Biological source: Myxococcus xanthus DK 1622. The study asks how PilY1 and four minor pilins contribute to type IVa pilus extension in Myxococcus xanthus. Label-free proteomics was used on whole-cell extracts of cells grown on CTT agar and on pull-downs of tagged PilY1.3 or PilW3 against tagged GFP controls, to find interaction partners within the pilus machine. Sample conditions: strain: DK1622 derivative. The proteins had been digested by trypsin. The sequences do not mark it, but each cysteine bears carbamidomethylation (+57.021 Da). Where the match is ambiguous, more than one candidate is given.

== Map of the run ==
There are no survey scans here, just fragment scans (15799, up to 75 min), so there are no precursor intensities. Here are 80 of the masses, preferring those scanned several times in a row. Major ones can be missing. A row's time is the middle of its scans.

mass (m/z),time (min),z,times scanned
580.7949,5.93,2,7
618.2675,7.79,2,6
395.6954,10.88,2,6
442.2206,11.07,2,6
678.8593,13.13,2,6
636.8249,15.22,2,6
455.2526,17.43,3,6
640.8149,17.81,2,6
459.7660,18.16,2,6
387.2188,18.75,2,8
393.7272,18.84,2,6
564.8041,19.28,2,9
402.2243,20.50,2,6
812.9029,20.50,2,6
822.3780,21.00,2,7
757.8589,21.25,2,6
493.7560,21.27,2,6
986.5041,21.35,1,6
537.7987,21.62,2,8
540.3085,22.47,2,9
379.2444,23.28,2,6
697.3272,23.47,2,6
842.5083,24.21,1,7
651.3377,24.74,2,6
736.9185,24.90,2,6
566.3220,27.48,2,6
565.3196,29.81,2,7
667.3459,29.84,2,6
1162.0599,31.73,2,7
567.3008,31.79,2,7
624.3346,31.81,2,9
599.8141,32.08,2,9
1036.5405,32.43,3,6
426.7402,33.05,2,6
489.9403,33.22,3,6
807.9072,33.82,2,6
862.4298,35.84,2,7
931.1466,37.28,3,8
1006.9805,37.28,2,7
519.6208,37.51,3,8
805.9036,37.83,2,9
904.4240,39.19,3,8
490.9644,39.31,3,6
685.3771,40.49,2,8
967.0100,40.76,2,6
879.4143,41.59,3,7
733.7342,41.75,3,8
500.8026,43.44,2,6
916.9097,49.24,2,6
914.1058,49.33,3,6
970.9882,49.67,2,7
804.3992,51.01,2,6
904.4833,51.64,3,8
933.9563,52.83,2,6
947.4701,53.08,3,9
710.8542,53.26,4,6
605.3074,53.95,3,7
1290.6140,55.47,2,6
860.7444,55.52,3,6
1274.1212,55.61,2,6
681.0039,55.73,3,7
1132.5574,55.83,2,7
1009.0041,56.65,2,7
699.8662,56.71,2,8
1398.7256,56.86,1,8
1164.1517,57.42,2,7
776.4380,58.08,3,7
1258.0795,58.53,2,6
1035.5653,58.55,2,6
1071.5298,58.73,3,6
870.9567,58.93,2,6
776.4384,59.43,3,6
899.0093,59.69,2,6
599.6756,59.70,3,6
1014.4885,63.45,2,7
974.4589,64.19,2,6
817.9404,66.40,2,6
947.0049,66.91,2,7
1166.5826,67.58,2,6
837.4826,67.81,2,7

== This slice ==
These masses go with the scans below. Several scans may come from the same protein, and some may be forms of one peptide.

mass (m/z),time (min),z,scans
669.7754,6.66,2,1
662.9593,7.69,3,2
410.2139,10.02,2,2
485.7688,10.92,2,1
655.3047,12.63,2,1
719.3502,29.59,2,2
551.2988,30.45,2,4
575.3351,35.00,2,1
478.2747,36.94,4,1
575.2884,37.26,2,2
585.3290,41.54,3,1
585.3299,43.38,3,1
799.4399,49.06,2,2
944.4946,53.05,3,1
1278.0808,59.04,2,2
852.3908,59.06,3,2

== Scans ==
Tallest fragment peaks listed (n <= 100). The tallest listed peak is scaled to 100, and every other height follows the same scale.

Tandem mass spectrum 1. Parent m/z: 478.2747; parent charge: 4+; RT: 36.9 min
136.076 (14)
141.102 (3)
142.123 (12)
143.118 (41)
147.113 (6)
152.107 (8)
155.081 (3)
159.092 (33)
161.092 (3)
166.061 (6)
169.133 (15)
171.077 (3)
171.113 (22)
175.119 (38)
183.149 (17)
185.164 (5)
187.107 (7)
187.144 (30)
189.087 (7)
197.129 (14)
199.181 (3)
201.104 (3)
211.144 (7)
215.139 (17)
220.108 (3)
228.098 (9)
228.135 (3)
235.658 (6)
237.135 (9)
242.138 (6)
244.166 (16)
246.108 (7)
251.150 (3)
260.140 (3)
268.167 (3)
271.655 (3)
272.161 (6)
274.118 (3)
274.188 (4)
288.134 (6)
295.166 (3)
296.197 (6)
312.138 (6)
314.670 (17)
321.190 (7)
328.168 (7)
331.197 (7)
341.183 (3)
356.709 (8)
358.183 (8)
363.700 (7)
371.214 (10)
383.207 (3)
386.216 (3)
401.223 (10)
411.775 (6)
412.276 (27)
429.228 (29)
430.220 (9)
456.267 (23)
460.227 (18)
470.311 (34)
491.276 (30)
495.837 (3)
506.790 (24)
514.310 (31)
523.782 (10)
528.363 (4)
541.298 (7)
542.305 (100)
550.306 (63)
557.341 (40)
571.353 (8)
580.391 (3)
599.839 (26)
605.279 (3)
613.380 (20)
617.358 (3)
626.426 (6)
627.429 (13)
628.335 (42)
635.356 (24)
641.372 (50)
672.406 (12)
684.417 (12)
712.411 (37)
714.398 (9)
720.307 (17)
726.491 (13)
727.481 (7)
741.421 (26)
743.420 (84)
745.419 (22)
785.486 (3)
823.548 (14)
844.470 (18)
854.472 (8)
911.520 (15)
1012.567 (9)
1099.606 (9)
Explained peaks:
y(1) 175.119
y(4) 491.276
y(5) 628.335
y(5) 2+ 314.670
y(6) 741.421
y(6) 2+ 371.214
y(8) 911.520
y(8) 2+ 456.267
y(9) 1012.567
y(9) 2+ 506.790
y(10) 1099.606
y(10) 2+ 550.306
y(11) 2+ 599.839
y(12) 2+ 635.356
b(3) 358.183
b(5) 542.305
b(5) 2+ 271.655
b(6) 641.372
b(6) 2+ 321.190
b(7) 712.411
b(7) 2+ 356.709
y(10)-H2O 2+ 541.298
a(5) 514.310
a(6) 613.380
a(7) 684.417
VA-CO internal 143.118
ST-CO internal 161.092
ST-H2O internal 171.077
VA internal 171.113
VS internal 187.107
ST internal 189.087
STG-H2O internal 228.098
STG internal 246.108
LH internal 251.150
SAL internal 272.161
Interpretation: RNSALVAVSTGLLHGMKR
Conf.: 99%
Protein: Protease HtpX homolog (htpX, Q1DEU3)

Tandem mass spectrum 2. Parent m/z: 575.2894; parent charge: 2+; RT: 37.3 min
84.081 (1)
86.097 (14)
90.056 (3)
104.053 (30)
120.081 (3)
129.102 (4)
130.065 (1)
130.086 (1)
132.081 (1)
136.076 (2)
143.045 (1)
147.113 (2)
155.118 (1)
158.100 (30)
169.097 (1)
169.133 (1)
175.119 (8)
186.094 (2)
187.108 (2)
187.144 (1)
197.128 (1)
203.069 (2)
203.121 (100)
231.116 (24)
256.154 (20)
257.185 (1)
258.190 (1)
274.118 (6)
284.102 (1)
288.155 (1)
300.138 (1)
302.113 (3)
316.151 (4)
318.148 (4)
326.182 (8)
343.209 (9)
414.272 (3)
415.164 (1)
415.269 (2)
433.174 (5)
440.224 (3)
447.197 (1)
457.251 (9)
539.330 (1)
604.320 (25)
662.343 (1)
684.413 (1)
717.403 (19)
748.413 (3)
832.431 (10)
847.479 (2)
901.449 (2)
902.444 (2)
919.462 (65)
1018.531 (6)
Explained peaks:
y(1) 175.119
y(3) 343.209
y(4) 457.251
y(5) 604.320
y(6) 717.403
y(7) 832.431
y(8) 919.462
y(9) 1018.531
b(2) 231.116
b(3) 318.148
b(4) 433.174
y(3)-NH3 326.182
y(4)-NH3 440.224
y(8)-H2O 901.449
y(8)-NH3 902.444
b(3)-H2O 300.138
b(4)-H2O 415.164
a(2) 203.121
PA internal 169.097
VS internal 187.108
SDI internal 316.151
immonium L/I 86.097
immonium M 104.053
immonium F 120.081
Interpretation: MVSDIFNPAR
Conf.: 99%
Protein: 1,4-dihydroxy-2-naphthoyl-CoA synthase (menB, Q1D7L6)

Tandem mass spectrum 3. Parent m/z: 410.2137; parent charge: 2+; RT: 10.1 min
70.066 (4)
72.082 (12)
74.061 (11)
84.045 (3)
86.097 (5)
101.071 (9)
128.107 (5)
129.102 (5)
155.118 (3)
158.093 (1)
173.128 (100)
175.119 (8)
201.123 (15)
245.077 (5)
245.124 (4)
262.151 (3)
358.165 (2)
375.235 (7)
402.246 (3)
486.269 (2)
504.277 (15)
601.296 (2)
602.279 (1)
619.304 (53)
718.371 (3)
Explained peaks:
y(1) 175.119
y(2) 262.151
y(3) 375.235
y(4) 504.277
y(5) 619.304
y(6) 718.371
b(2) 201.123
y(1)-NH3 158.093
y(2)-NH3 245.124
y(4)-H2O 486.269
y(5)-H2O 601.296
y(5)-NH3 602.279
a(1) 74.061
a(2) 173.128
DE internal 245.077
immonium V 72.082
immonium E-H2O 84.045
immonium L/I 86.097
Interpretation: TVDELSR
Conf.: 99%
Protein: 1,4-dihydroxy-2-naphthoyl-CoA synthase (menB, Q1D7L6)

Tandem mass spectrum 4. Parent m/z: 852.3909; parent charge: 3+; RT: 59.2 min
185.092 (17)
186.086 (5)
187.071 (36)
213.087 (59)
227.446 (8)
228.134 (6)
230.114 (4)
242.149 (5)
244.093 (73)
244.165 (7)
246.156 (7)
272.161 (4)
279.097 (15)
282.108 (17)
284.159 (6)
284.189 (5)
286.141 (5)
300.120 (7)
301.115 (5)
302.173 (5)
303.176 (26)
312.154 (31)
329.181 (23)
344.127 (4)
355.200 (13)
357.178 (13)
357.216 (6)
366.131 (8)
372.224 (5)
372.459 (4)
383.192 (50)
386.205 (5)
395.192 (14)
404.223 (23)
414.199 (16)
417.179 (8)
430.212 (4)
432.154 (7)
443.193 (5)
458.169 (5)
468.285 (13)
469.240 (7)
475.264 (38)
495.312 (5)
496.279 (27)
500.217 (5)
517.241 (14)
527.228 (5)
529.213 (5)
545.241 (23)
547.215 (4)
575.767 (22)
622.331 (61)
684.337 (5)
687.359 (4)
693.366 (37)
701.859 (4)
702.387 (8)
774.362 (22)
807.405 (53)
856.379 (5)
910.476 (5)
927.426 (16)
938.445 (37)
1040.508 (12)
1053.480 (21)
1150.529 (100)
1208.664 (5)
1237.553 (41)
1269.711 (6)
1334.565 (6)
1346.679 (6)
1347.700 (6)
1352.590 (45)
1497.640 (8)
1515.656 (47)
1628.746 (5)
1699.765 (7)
Explained peaks:
y(2) 246.156
y(3) 303.176
y(4) 404.223
y(5) 475.264
y(6) 622.331
y(7) 693.366
y(8) 807.405
y(9) 938.445
y(10) 1053.480
y(11) 1150.529
y(11) 2+ 575.767
y(12) 1237.553
y(13) 1352.590
y(14) 1515.656
y(15) 1628.746
y(16) 1699.765
b(2) 187.071
b(3) 244.093
b(4) 357.178
b(5) 414.199
b(6) 545.241
b(9) 856.379
b(10) 927.426
b(11) 1040.508
y(13)-H2O 1334.565
y(14)-H2O 1497.640
b(6)-H2O 527.228
a(4) 329.181
a(5) 386.205
a(6) 517.241
SP internal 185.092
NA internal 186.086
PD internal 213.087
GIG internal 228.134
ATG internal 230.114
AGI internal 242.149
YD internal 279.097
DSP-H2O internal 282.108
DVA internal 286.141
DSP internal 300.120
PDV internal 312.154
MPD internal 344.127
YDS internal 366.131
PDVA internal 383.192
DMNA internal 432.154
MPDV internal 443.193
PDMN internal 458.169
PDVAI internal 496.279
Interpretation: DAGIGMPDVAIYDSPDMNAFATGAR
Conf.: 99%
Protein: Protease HtpX homolog (htpX, Q1DEU3)

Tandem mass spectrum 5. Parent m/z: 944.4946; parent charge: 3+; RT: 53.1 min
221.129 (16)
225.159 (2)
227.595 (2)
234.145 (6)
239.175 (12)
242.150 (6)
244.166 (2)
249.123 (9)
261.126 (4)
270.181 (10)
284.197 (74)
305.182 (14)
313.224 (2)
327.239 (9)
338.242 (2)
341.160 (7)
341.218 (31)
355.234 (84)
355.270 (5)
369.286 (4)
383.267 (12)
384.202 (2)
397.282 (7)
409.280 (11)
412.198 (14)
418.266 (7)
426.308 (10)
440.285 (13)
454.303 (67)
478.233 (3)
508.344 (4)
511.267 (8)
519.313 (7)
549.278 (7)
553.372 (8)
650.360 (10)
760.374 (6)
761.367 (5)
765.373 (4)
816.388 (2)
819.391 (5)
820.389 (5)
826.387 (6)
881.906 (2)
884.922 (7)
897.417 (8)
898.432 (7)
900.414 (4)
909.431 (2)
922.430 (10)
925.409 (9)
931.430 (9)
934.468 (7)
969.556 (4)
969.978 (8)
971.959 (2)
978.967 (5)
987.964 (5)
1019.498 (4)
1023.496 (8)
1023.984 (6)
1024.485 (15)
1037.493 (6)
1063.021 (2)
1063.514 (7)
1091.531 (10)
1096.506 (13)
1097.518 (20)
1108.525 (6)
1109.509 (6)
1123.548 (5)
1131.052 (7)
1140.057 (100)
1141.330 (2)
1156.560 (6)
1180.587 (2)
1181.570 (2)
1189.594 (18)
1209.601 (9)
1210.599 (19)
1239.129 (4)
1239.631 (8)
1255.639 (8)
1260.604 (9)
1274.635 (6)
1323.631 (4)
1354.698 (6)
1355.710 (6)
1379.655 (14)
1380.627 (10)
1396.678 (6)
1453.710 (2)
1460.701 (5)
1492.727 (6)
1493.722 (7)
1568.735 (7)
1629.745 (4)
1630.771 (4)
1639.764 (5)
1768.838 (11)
Explained peaks:
y(2) 234.145
y(3) 305.182
y(4) 418.266
y(5) 519.313
y(6) 650.360
y(7) 765.373
y(8) 925.409
y(9) 1024.485
y(10) 1123.548
y(11) 1260.604
y(13) 1460.701
y(17) 1768.838
y(17) 2+ 884.922
y(18) 2+ 934.468
y(19) 2+ 969.978
y(20) 2+ 1063.021
y(21) 2+ 1091.531
y(22) 2+ 1140.057
y(23) 2+ 1189.594
y(24) 2+ 1239.129
y(25) 2+ 1274.635
b(3) 284.197
b(4) 355.234
b(5) 454.303
b(6) 553.372
y(15)-NH3 2+ 819.391
y(22)-H2O 2+ 1131.052
y(23)-H2O 2+ 1180.587
a(4) 327.239
a(5) 426.308
AVV internal 270.181
PGW internal 341.160
VIAV internal 383.267
PGWA internal 412.198
PGWAV internal 511.267
y(24) 2+ isotope 1239.631
Interpretation: AVIAVVPGWAVGGGHSLHVVCDMTIASK
Conf.: 99%
Protein: 1,4-dihydroxy-2-naphthoyl-CoA synthase (menB, Q1D7L6)
Apparently also in the isolation window: TFADGWLAQANYTWSR/2 at m/z 943.94, with b(2) 249.123, y(4) 549.278, y(6) 826.387, y(7) 897.417, y(10) 1209.601

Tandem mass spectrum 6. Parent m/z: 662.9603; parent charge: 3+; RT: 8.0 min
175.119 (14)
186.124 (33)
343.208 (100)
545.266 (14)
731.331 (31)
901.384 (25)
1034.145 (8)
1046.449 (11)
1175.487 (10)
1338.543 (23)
Explained peaks:
y(1) 175.119
y(3) 343.208
y(5) 545.266
y(7) 731.331
y(10) 1046.449
y(11) 1175.487
y(12) 1338.543
y(16) 2+ 901.384
b(2) 186.124
Interpretation: GKDGYKYEGEEGESDPAR
Conf.: 90%
Protein: 1,4-dihydroxy-2-naphthoyl-CoA synthase (menB, Q1D7L6)

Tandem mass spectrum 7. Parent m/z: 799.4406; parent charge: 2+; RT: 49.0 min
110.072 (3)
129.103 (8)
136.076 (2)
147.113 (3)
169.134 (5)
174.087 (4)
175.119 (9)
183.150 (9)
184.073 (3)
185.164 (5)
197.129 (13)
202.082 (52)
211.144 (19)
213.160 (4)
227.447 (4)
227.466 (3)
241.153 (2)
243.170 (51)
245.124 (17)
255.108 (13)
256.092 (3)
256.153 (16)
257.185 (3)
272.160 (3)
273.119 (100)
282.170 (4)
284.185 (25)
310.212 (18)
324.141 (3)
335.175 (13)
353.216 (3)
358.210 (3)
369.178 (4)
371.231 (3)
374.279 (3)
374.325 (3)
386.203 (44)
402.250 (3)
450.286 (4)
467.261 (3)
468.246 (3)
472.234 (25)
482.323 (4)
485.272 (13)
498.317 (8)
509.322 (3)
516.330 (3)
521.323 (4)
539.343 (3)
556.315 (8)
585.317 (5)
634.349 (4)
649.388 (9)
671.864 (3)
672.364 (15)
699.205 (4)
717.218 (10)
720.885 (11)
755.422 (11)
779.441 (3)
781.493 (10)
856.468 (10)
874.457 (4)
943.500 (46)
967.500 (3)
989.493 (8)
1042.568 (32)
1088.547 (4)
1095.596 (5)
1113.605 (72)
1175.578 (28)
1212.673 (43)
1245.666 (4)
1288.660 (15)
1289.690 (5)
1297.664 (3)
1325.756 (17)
Explained peaks:
y(1) 147.113
y(3) 335.175
y(4) 472.234
y(5) 585.317
y(7) 755.422
y(8) 856.468
y(9) 943.500
y(10) 1042.568
y(11) 1113.605
y(12) 1212.673
y(13) 1325.756
b(2) 202.082
b(3) 273.119
b(4) 386.203
b(5) 485.272
b(6) 556.315
y(1)-H2O 129.103
y(11)-H2O 1095.596
b(2)-H2O 184.073
b(3)-H2O 255.108
b(3)-NH3 256.092
b(4)-NH3 369.178
b(5)-H2O 467.261
b(5)-NH3 468.246
a(2) 174.087
a(3) 245.124
a(4) 358.210
LV-CO internal 185.164
LV internal 213.160
SAL internal 272.160
SALV internal 371.231
immonium H 110.072
Interpretation: NSALVAVSTGLLHGMK
Conf.: 99%
Protein: Protease HtpX homolog (htpX, Q1DEU3)

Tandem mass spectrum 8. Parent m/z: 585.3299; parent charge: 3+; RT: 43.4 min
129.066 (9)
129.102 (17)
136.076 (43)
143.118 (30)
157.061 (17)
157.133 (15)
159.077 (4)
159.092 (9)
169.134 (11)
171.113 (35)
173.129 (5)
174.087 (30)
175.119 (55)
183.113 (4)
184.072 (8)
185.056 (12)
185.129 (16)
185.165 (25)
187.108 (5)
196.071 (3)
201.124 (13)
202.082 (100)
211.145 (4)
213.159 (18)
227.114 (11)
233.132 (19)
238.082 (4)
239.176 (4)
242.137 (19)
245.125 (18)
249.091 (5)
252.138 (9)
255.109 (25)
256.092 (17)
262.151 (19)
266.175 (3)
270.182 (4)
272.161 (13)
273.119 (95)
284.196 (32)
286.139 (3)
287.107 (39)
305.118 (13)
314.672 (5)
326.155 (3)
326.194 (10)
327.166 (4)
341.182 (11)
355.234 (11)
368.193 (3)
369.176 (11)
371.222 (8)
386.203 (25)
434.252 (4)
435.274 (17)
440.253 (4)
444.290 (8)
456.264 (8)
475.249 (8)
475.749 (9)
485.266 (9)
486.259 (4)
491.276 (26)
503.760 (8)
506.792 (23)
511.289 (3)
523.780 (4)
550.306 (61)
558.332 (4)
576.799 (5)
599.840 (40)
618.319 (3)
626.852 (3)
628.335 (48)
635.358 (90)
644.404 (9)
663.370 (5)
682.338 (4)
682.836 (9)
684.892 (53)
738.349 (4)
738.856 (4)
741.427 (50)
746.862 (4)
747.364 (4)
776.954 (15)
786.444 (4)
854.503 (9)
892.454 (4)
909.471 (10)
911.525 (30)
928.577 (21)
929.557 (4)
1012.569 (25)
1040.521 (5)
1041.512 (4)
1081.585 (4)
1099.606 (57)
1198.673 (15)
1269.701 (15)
Compared with scan 7, the neutral mass is about 156.10 Da heavier. The peaks in common include that scan's b(2), b(3) and b(4). Shifted by that mass: that scan's y(3) to 491.276 (y(4) here), y(4) to 628.335 (y(5) here), y(7) to 911.525 (y(8) here), y(8) to 1012.569 (y(9) here), y(9) to 1099.606 (y(10) here).
Explained peaks:
y(1) 175.119
y(3) 434.252
y(4) 491.276
y(5) 628.335
y(5) 2+ 314.672
y(7) 854.503
y(8) 911.525
y(8) 2+ 456.264
y(9) 1012.569
y(9) 2+ 506.792
y(10) 1099.606
y(10) 2+ 550.306
y(11) 1198.673
y(11) 2+ 599.840
y(12) 1269.701
y(12) 2+ 635.358
y(13) 2+ 684.892
y(15) 2+ 776.954
b(2) 202.082
b(3) 273.119
b(4) 386.203
y(10)-H2O 1081.585
b(2)-H2O 184.072
b(2)-NH3 185.056
b(3)-H2O 255.109
b(3)-NH3 256.092
b(4)-H2O 368.193
b(4)-NH3 369.176
a(2) 174.087
a(3) 245.125
VA-CO internal 143.118
AL-CO internal 157.133
SA internal 159.077
VA internal 171.113
AL internal 185.129
LV-CO internal 185.165
VS internal 187.108
LV internal 213.159
VAV internal 270.182
SAL internal 272.161
ALV internal 284.196
ALVA internal 355.234
Interpretation: NSALVAVSTGLLHGMKR
Conf.: 99%
Protein: Protease HtpX homolog (htpX, Q1DEU3)

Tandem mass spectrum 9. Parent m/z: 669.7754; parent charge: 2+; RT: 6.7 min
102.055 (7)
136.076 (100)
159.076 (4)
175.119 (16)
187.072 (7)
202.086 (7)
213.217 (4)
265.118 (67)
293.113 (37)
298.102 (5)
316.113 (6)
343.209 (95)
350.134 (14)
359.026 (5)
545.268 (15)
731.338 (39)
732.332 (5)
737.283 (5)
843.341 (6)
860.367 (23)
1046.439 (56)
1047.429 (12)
Against scan 6, this peptide measures about 648.32 Da lighter. Recurring here: that scan's y(1), y(3), y(5), y(7) and y(10).
Explained peaks:
y(1) 175.119
y(3) 343.209
y(5) 545.268
y(7) 731.338
y(8) 860.367
y(10) 1046.439
b(2) 293.113
b(3) 350.134
y(8)-NH3 843.341
a(2) 265.118
EG-CO internal 159.076
EG internal 187.072
EGE-H2O internal 298.102
EGE internal 316.113
immonium E 102.055
immonium Y 136.076
Interpretation: YEGEEGESDPAR
Conf.: 99%
Protein: 1,4-dihydroxy-2-naphthoyl-CoA synthase (menB, Q1D7L6)

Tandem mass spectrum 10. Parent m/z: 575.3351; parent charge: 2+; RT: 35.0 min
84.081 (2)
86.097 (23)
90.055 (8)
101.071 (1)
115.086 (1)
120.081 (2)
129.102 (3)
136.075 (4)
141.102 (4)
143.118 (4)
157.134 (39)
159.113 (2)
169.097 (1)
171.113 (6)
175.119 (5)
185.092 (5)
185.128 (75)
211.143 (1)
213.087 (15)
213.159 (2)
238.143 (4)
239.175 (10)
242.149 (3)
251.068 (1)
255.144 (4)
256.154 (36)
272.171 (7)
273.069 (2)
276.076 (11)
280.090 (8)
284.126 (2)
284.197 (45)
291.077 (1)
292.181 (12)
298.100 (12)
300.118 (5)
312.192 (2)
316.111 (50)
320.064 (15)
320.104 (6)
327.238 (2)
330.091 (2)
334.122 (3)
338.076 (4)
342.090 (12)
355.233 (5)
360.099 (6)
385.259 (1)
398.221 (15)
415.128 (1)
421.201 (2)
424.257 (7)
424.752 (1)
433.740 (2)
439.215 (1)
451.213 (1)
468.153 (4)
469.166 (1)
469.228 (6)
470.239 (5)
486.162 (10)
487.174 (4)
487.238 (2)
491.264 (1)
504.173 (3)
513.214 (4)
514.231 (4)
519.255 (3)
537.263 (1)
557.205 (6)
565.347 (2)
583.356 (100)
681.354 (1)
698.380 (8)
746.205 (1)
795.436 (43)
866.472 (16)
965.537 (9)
Explained peaks:
y(1) 175.119
y(2) 272.171
y(3) 385.259
y(5) 583.356
y(5) 2+ 292.181
y(6) 698.380
y(7) 795.436
y(7) 2+ 398.221
y(8) 866.472
y(8) 2+ 433.740
y(9) 965.537
b(2) 185.128
b(3) 284.197
b(4) 355.233
y(2)-NH3 255.144
y(5)-H2O 565.347
y(6)-NH3 681.354
a(2) 157.134
a(4) 327.238
AP-CO internal 141.102
VA-CO internal 143.118
AP internal 169.097
VA internal 171.113
PD-CO internal 185.092
LP internal 211.143
PD internal 213.087
LV internal 213.159
APD internal 284.126
PTL internal 312.192
immonium L/I 86.097
Interpretation: ALVAPDPTLPR
Conf.: 99%
Protein: Lipoprotein (MXAN_3579, Q1D6F4)

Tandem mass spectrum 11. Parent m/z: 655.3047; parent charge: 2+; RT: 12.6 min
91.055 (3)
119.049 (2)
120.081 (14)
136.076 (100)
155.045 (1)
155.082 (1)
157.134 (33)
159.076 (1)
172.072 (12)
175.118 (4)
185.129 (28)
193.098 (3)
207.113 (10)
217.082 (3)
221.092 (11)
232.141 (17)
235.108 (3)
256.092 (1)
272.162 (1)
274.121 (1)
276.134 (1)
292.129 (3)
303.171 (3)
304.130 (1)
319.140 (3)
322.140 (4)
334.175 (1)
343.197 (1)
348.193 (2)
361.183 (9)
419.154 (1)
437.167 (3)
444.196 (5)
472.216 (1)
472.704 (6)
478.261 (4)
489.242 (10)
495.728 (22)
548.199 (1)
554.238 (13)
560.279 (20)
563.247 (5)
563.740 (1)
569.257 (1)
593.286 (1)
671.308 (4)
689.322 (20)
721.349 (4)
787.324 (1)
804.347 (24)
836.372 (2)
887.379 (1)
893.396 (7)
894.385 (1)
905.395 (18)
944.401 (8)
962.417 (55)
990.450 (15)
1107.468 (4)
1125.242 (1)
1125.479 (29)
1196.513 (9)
Explained peaks:
y(1) 175.118
y(2) 232.141
y(3) 361.183
y(4) 489.242
y(5) 560.279
y(6) 689.322
y(7) 804.347
y(8) 905.395
y(9) 962.417
y(10) 1125.479
y(10) 2+ 563.247
y(11) 1196.513
b(2) 185.129
b(3) 348.193
y(4)-NH3 472.216
y(6)-H2O 671.308
y(7)-NH3 787.324
y(8)-H2O 887.379
y(8)-H2O 2+ 444.196
y(9)-H2O 944.401
y(9)-H2O 2+ 472.704
y(10)-H2O 1107.468
y(10)-H2O 2+ 554.238
a(2) 157.134
GT internal 159.076
YG-CO internal 193.098
AY-CO internal 207.113
TD internal 217.082
YG internal 221.092
AY internal 235.108
AYG internal 292.129
YGT-H2O internal 304.130
YGT internal 322.140
YGTD internal 437.167
immonium Y 136.076
Interpretation: LAYGTDEAQEGR
Conf.: 99%
Protein: 1,4-dihydroxy-2-naphthoyl-CoA synthase (menB, Q1D7L6)

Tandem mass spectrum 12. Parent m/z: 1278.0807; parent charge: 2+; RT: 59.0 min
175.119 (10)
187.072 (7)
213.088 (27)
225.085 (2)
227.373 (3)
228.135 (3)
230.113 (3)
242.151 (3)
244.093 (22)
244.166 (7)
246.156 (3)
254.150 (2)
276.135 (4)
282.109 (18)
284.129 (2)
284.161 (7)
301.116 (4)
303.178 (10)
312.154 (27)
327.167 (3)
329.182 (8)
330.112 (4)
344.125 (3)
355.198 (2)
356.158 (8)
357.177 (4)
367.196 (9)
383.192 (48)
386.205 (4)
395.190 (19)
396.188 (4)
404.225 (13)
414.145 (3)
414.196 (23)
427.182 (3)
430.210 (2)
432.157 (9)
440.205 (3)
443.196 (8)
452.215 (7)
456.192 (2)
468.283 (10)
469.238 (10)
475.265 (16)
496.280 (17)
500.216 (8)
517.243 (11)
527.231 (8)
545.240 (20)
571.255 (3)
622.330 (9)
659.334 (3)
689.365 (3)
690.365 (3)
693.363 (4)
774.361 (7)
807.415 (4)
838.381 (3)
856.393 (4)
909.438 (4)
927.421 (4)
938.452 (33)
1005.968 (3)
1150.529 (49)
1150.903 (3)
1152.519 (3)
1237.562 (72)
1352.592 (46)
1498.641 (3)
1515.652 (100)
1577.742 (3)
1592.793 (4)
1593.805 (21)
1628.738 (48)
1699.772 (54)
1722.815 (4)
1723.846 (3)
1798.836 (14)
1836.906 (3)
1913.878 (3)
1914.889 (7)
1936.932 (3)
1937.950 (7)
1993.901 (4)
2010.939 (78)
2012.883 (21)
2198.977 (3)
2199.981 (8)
Same neutral mass as scan 4, in a different charge state and at about the same time. Shared peaks include scan 4's y(8), y(9), y(11), y(12), y(13), y(14), y(15) and y(16).
Explained peaks:
y(1) 175.119
y(2) 246.156
y(3) 303.178
y(4) 404.225
y(5) 475.265
y(6) 622.330
y(7) 693.363
y(8) 807.415
y(9) 938.452
y(11) 1150.529
y(12) 1237.562
y(13) 1352.592
y(14) 1515.652
y(15) 1628.738
y(16) 1699.772
y(17) 1798.836
y(18) 1913.878
y(19) 2010.939
y(19) 2+ 1005.968
y(21) 2198.977
b(2) 187.072
b(3) 244.093
b(4) 357.177
b(5) 414.196
b(6) 545.240
b(9) 856.393
b(10) 927.421
y(14)-NH3 1498.641
y(19)-NH3 1993.901
b(5)-H2O 396.188
b(6)-H2O 527.231
b(9)-H2O 838.381
a(4) 329.182
a(5) 386.205
a(6) 517.243
PD internal 213.088
GIG internal 228.135
ATG internal 230.113
AGI internal 242.151
PDV internal 312.154
MPD internal 344.125
PDVA internal 383.192
DMNA internal 432.157
MPDV internal 443.196
PDVAI internal 496.280
y(18) isotope 1914.889
y(21) isotope 2199.981
Interpretation: DAGIGMPDVAIYDSPDMNAFATGAR
Conf.: 99%
Protein: Protease HtpX homolog (htpX, Q1DEU3)

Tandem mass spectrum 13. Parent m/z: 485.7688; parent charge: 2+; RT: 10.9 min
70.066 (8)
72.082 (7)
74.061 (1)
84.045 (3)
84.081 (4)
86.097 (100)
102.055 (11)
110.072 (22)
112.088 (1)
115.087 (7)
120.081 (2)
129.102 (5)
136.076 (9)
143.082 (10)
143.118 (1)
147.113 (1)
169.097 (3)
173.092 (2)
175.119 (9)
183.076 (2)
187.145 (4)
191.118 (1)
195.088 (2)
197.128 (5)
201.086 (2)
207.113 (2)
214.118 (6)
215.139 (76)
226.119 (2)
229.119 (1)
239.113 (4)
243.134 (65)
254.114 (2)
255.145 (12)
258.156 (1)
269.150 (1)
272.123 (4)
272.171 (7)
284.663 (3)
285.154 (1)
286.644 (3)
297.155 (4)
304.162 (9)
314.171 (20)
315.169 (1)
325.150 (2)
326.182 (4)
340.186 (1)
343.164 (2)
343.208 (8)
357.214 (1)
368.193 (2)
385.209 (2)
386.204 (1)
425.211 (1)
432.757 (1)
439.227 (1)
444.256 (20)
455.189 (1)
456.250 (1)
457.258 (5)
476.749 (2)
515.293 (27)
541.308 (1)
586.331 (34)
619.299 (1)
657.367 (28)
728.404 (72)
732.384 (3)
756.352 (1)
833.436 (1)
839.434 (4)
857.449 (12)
Explained peaks:
y(1) 175.119
y(2) 272.171
y(3) 343.208
y(4) 444.256
y(5) 515.293
y(6) 586.331
y(7) 657.367
y(8) 728.404
y(9) 857.449
b(2) 243.134
b(3) 314.171
b(4) 385.209
y(2)-NH3 255.145
y(3)-NH3 326.182
y(6)-H2O 2+ 284.663
y(6)-NH3 2+ 285.154
y(9)-H2O 839.434
a(2) 215.139
a(4) 357.214
AA-CO internal 115.087
AA internal 143.082
AP internal 169.097
AT internal 173.092
EA-H2O internal 183.076
EA internal 201.086
AAA internal 214.118
EAA-H2O internal 254.114
EAA internal 272.123
immonium P 70.066
immonium T 74.061
immonium E-H2O 84.045
immonium L/I 86.097
immonium E 102.055
immonium R-NH3 112.088
Interpretation: LEAAAATAPR
Conf.: 99%
Protein: Lipoprotein (MXAN_3579, Q1D6F4)

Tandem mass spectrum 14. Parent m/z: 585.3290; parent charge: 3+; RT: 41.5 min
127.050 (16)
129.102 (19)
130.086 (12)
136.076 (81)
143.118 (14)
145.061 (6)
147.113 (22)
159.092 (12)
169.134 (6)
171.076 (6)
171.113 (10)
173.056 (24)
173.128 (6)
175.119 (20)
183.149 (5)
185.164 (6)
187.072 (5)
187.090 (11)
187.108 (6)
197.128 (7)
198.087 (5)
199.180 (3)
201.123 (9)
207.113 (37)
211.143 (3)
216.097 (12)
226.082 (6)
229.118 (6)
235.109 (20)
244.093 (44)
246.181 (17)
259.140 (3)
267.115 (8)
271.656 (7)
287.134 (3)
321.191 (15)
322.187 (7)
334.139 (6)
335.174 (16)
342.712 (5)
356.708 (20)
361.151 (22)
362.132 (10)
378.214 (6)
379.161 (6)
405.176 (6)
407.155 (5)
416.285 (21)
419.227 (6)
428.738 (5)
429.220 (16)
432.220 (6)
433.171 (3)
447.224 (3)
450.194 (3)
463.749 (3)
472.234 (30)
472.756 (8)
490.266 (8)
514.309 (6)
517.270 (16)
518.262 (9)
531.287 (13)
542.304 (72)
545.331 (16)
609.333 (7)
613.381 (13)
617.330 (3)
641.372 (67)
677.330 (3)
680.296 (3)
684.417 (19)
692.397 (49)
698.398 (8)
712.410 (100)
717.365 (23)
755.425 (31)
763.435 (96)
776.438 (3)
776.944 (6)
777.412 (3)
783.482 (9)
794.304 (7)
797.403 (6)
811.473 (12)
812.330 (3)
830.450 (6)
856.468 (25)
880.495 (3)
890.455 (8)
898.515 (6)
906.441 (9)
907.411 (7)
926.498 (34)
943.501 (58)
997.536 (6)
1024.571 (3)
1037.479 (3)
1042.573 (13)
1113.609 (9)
Compared with scan 7, this peptide measures about 156.10 Da heavier. Recurring here: scan 7's y(1), y(3), y(4), y(7), y(8), y(9), y(10) and y(11). Moved by the same mass: scan 7's b(3) to 429.220 (b(4) here), b(4) to 542.304 (b(5) here), b(5) to 641.372 (b(6) here), b(6) to 712.410 (b(7) here).
Explained peaks:
y(1) 147.113
y(3) 335.174
y(4) 472.234
y(6) 698.398
y(7) 755.425
y(7) 2+ 378.214
y(8) 856.468
y(8) 2+ 428.738
y(9) 943.501
y(10) 1042.573
y(11) 1113.609
b(4) 429.220
b(5) 542.304
b(5) 2+ 271.656
b(6) 641.372
b(6) 2+ 321.191
b(7) 712.410
b(7) 2+ 356.708
b(8) 811.473
b(9) 898.515
y(1)-H2O 129.102
y(1)-NH3 130.086
y(9)-NH3 2+ 463.749
y(10)-H2O 1024.571
b(9)-H2O 880.495
a(5) 514.309
a(6) 613.381
a(7) 684.417
a(8) 783.482
Interpretation: RNSALVAVSTGLLHGMK
Conf.: 99%
Protein: Protease HtpX homolog (htpX, Q1DEU3)

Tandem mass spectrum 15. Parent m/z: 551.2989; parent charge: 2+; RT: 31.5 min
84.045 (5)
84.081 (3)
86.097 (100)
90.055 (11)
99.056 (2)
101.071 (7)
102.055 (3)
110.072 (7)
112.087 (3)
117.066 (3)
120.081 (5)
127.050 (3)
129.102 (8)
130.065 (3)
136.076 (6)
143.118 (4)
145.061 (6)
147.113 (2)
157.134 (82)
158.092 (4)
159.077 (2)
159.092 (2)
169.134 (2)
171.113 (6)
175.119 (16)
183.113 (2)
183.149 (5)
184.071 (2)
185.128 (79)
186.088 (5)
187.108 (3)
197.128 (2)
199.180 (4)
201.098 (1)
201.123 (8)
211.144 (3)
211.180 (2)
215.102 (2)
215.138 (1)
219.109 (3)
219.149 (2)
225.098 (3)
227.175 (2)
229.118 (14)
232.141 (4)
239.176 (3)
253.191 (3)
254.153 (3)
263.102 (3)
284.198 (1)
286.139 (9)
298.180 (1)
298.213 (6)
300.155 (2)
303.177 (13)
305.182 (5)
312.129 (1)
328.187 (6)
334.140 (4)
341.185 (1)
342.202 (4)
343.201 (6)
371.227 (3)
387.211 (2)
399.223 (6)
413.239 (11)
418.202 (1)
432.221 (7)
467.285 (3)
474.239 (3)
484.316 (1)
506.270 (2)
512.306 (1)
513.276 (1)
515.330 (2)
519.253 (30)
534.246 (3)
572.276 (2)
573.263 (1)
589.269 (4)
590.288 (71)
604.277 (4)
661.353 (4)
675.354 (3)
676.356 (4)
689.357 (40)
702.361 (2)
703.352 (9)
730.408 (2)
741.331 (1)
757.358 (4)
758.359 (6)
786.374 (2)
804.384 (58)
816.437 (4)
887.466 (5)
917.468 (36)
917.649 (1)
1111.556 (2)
Explained peaks:
y(1) 175.119
y(2) 232.141
y(3) 303.177
y(4) 432.221
y(5) 519.253
y(6) 590.288
y(7) 689.357
y(8) 804.384
y(9) 917.468
b(2) 185.128
b(3) 298.213
b(4) 413.239
b(5) 512.306
y(1)-NH3 158.092
y(6)-H2O 572.276
y(6)-NH3 573.263
y(8)-H2O 786.374
a(2) 157.134
a(5) 484.316
VA-CO internal 143.118
AS internal 159.077
VA internal 171.113
DV-CO internal 187.108
LL-CO internal 199.180
LD-CO internal 201.123
DV internal 215.102
LL internal 227.175
LD internal 229.118
DVA internal 286.139
LDV internal 328.187
LLD internal 342.202
LDVA internal 399.223
immonium E-H2O 84.045
immonium L/I 86.097
immonium E 102.055
immonium R-NH3 112.087
Interpretation: ALLDVASEAGR
Conf.: 99%
Protein: ATP synthase subunit delta (atpH, Q1CWT4)

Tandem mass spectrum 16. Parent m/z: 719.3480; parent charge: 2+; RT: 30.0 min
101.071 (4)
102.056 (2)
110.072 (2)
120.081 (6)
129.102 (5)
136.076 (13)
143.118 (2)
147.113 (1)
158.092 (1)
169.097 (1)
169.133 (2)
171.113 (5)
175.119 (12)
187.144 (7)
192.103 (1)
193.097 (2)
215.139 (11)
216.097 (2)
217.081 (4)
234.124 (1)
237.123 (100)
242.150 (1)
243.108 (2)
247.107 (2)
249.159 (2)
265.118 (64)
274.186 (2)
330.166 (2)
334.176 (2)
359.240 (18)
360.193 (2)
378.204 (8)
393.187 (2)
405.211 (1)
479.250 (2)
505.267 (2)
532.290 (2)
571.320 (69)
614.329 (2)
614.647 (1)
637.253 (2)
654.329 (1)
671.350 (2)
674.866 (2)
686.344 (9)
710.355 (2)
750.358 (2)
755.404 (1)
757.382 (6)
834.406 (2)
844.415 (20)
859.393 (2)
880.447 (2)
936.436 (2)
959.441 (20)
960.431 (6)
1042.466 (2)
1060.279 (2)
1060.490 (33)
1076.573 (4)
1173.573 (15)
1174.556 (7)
Explained peaks:
y(1) 175.119
y(3) 359.240
y(5) 571.320
y(6) 686.344
y(7) 757.382
y(8) 844.415
y(9) 959.441
y(10) 1060.490
y(11) 1173.573
b(2) 265.118
b(3) 378.204
b(4) 479.250
y(1)-NH3 158.092
b(2)-H2O 247.107
b(3)-H2O 360.193
a(2) 237.123
LT-CO internal 187.144
LT internal 215.139
TD internal 217.081
LTD internal 330.166
immonium Y 136.076
Interpretation: TYLTDSADPDALR
Conf.: 99%
Protein: Lipoprotein (MXAN_3579, Q1D6F4)

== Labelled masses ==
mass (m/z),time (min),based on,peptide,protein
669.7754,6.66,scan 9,YEGEEGESDPAR,menB
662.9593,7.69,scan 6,GKDGYKYEGEEGESDPAR,menB
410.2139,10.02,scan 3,TVDELSR,menB
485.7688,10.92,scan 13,LEAAAATAPR,Lipoprotein (Q1D6F4)
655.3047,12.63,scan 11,LAYGTDEAQEGR,menB
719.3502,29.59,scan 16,TYLTDSADPDALR,Lipoprotein (Q1D6F4)
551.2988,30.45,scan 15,ALLDVASEAGR,atpH
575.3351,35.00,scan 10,ALVAPDPTLPR,Lipoprotein (Q1D6F4)
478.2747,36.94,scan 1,RNSALVAVSTGLLHGMKR,htpX
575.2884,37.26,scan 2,MVSDIFNPAR,menB
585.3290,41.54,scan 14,RNSALVAVSTGLLHGMK,htpX
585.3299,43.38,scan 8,NSALVAVSTGLLHGMKR,htpX
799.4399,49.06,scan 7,NSALVAVSTGLLHGMK,htpX
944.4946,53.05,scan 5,AVIAVVPGWAVGGGHSLHVVCDMTIASK,menB
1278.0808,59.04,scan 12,DAGIGMPDVAIYDSPDMNAFATGAR,htpX
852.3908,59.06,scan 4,DAGIGMPDVAIYDSPDMNAFATGAR,htpX

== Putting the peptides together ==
- Scans 1, 4, 7, 8, 12 and 14: 5 peptides of Protease HtpX homolog (htpX, Q1DEU3). These scans cover residues 101-143 of its 305 residues.
- Scans 2, 3, 5, 6, 9 and 11: 6 peptides of 1,4-dihydroxy-2-naphthoyl-CoA synthase (menB, Q1D7L6). These scans cover residues 1-10, 50-56, 96-113, 132-159 and 268-279 of its 297 residues.
- Scans 10, 13 and 16: 3 peptides of Lipoprotein (MXAN_3579, Q1D6F4). These scans cover residues 116-125, 133-143 and 153-165 of its 185 residues.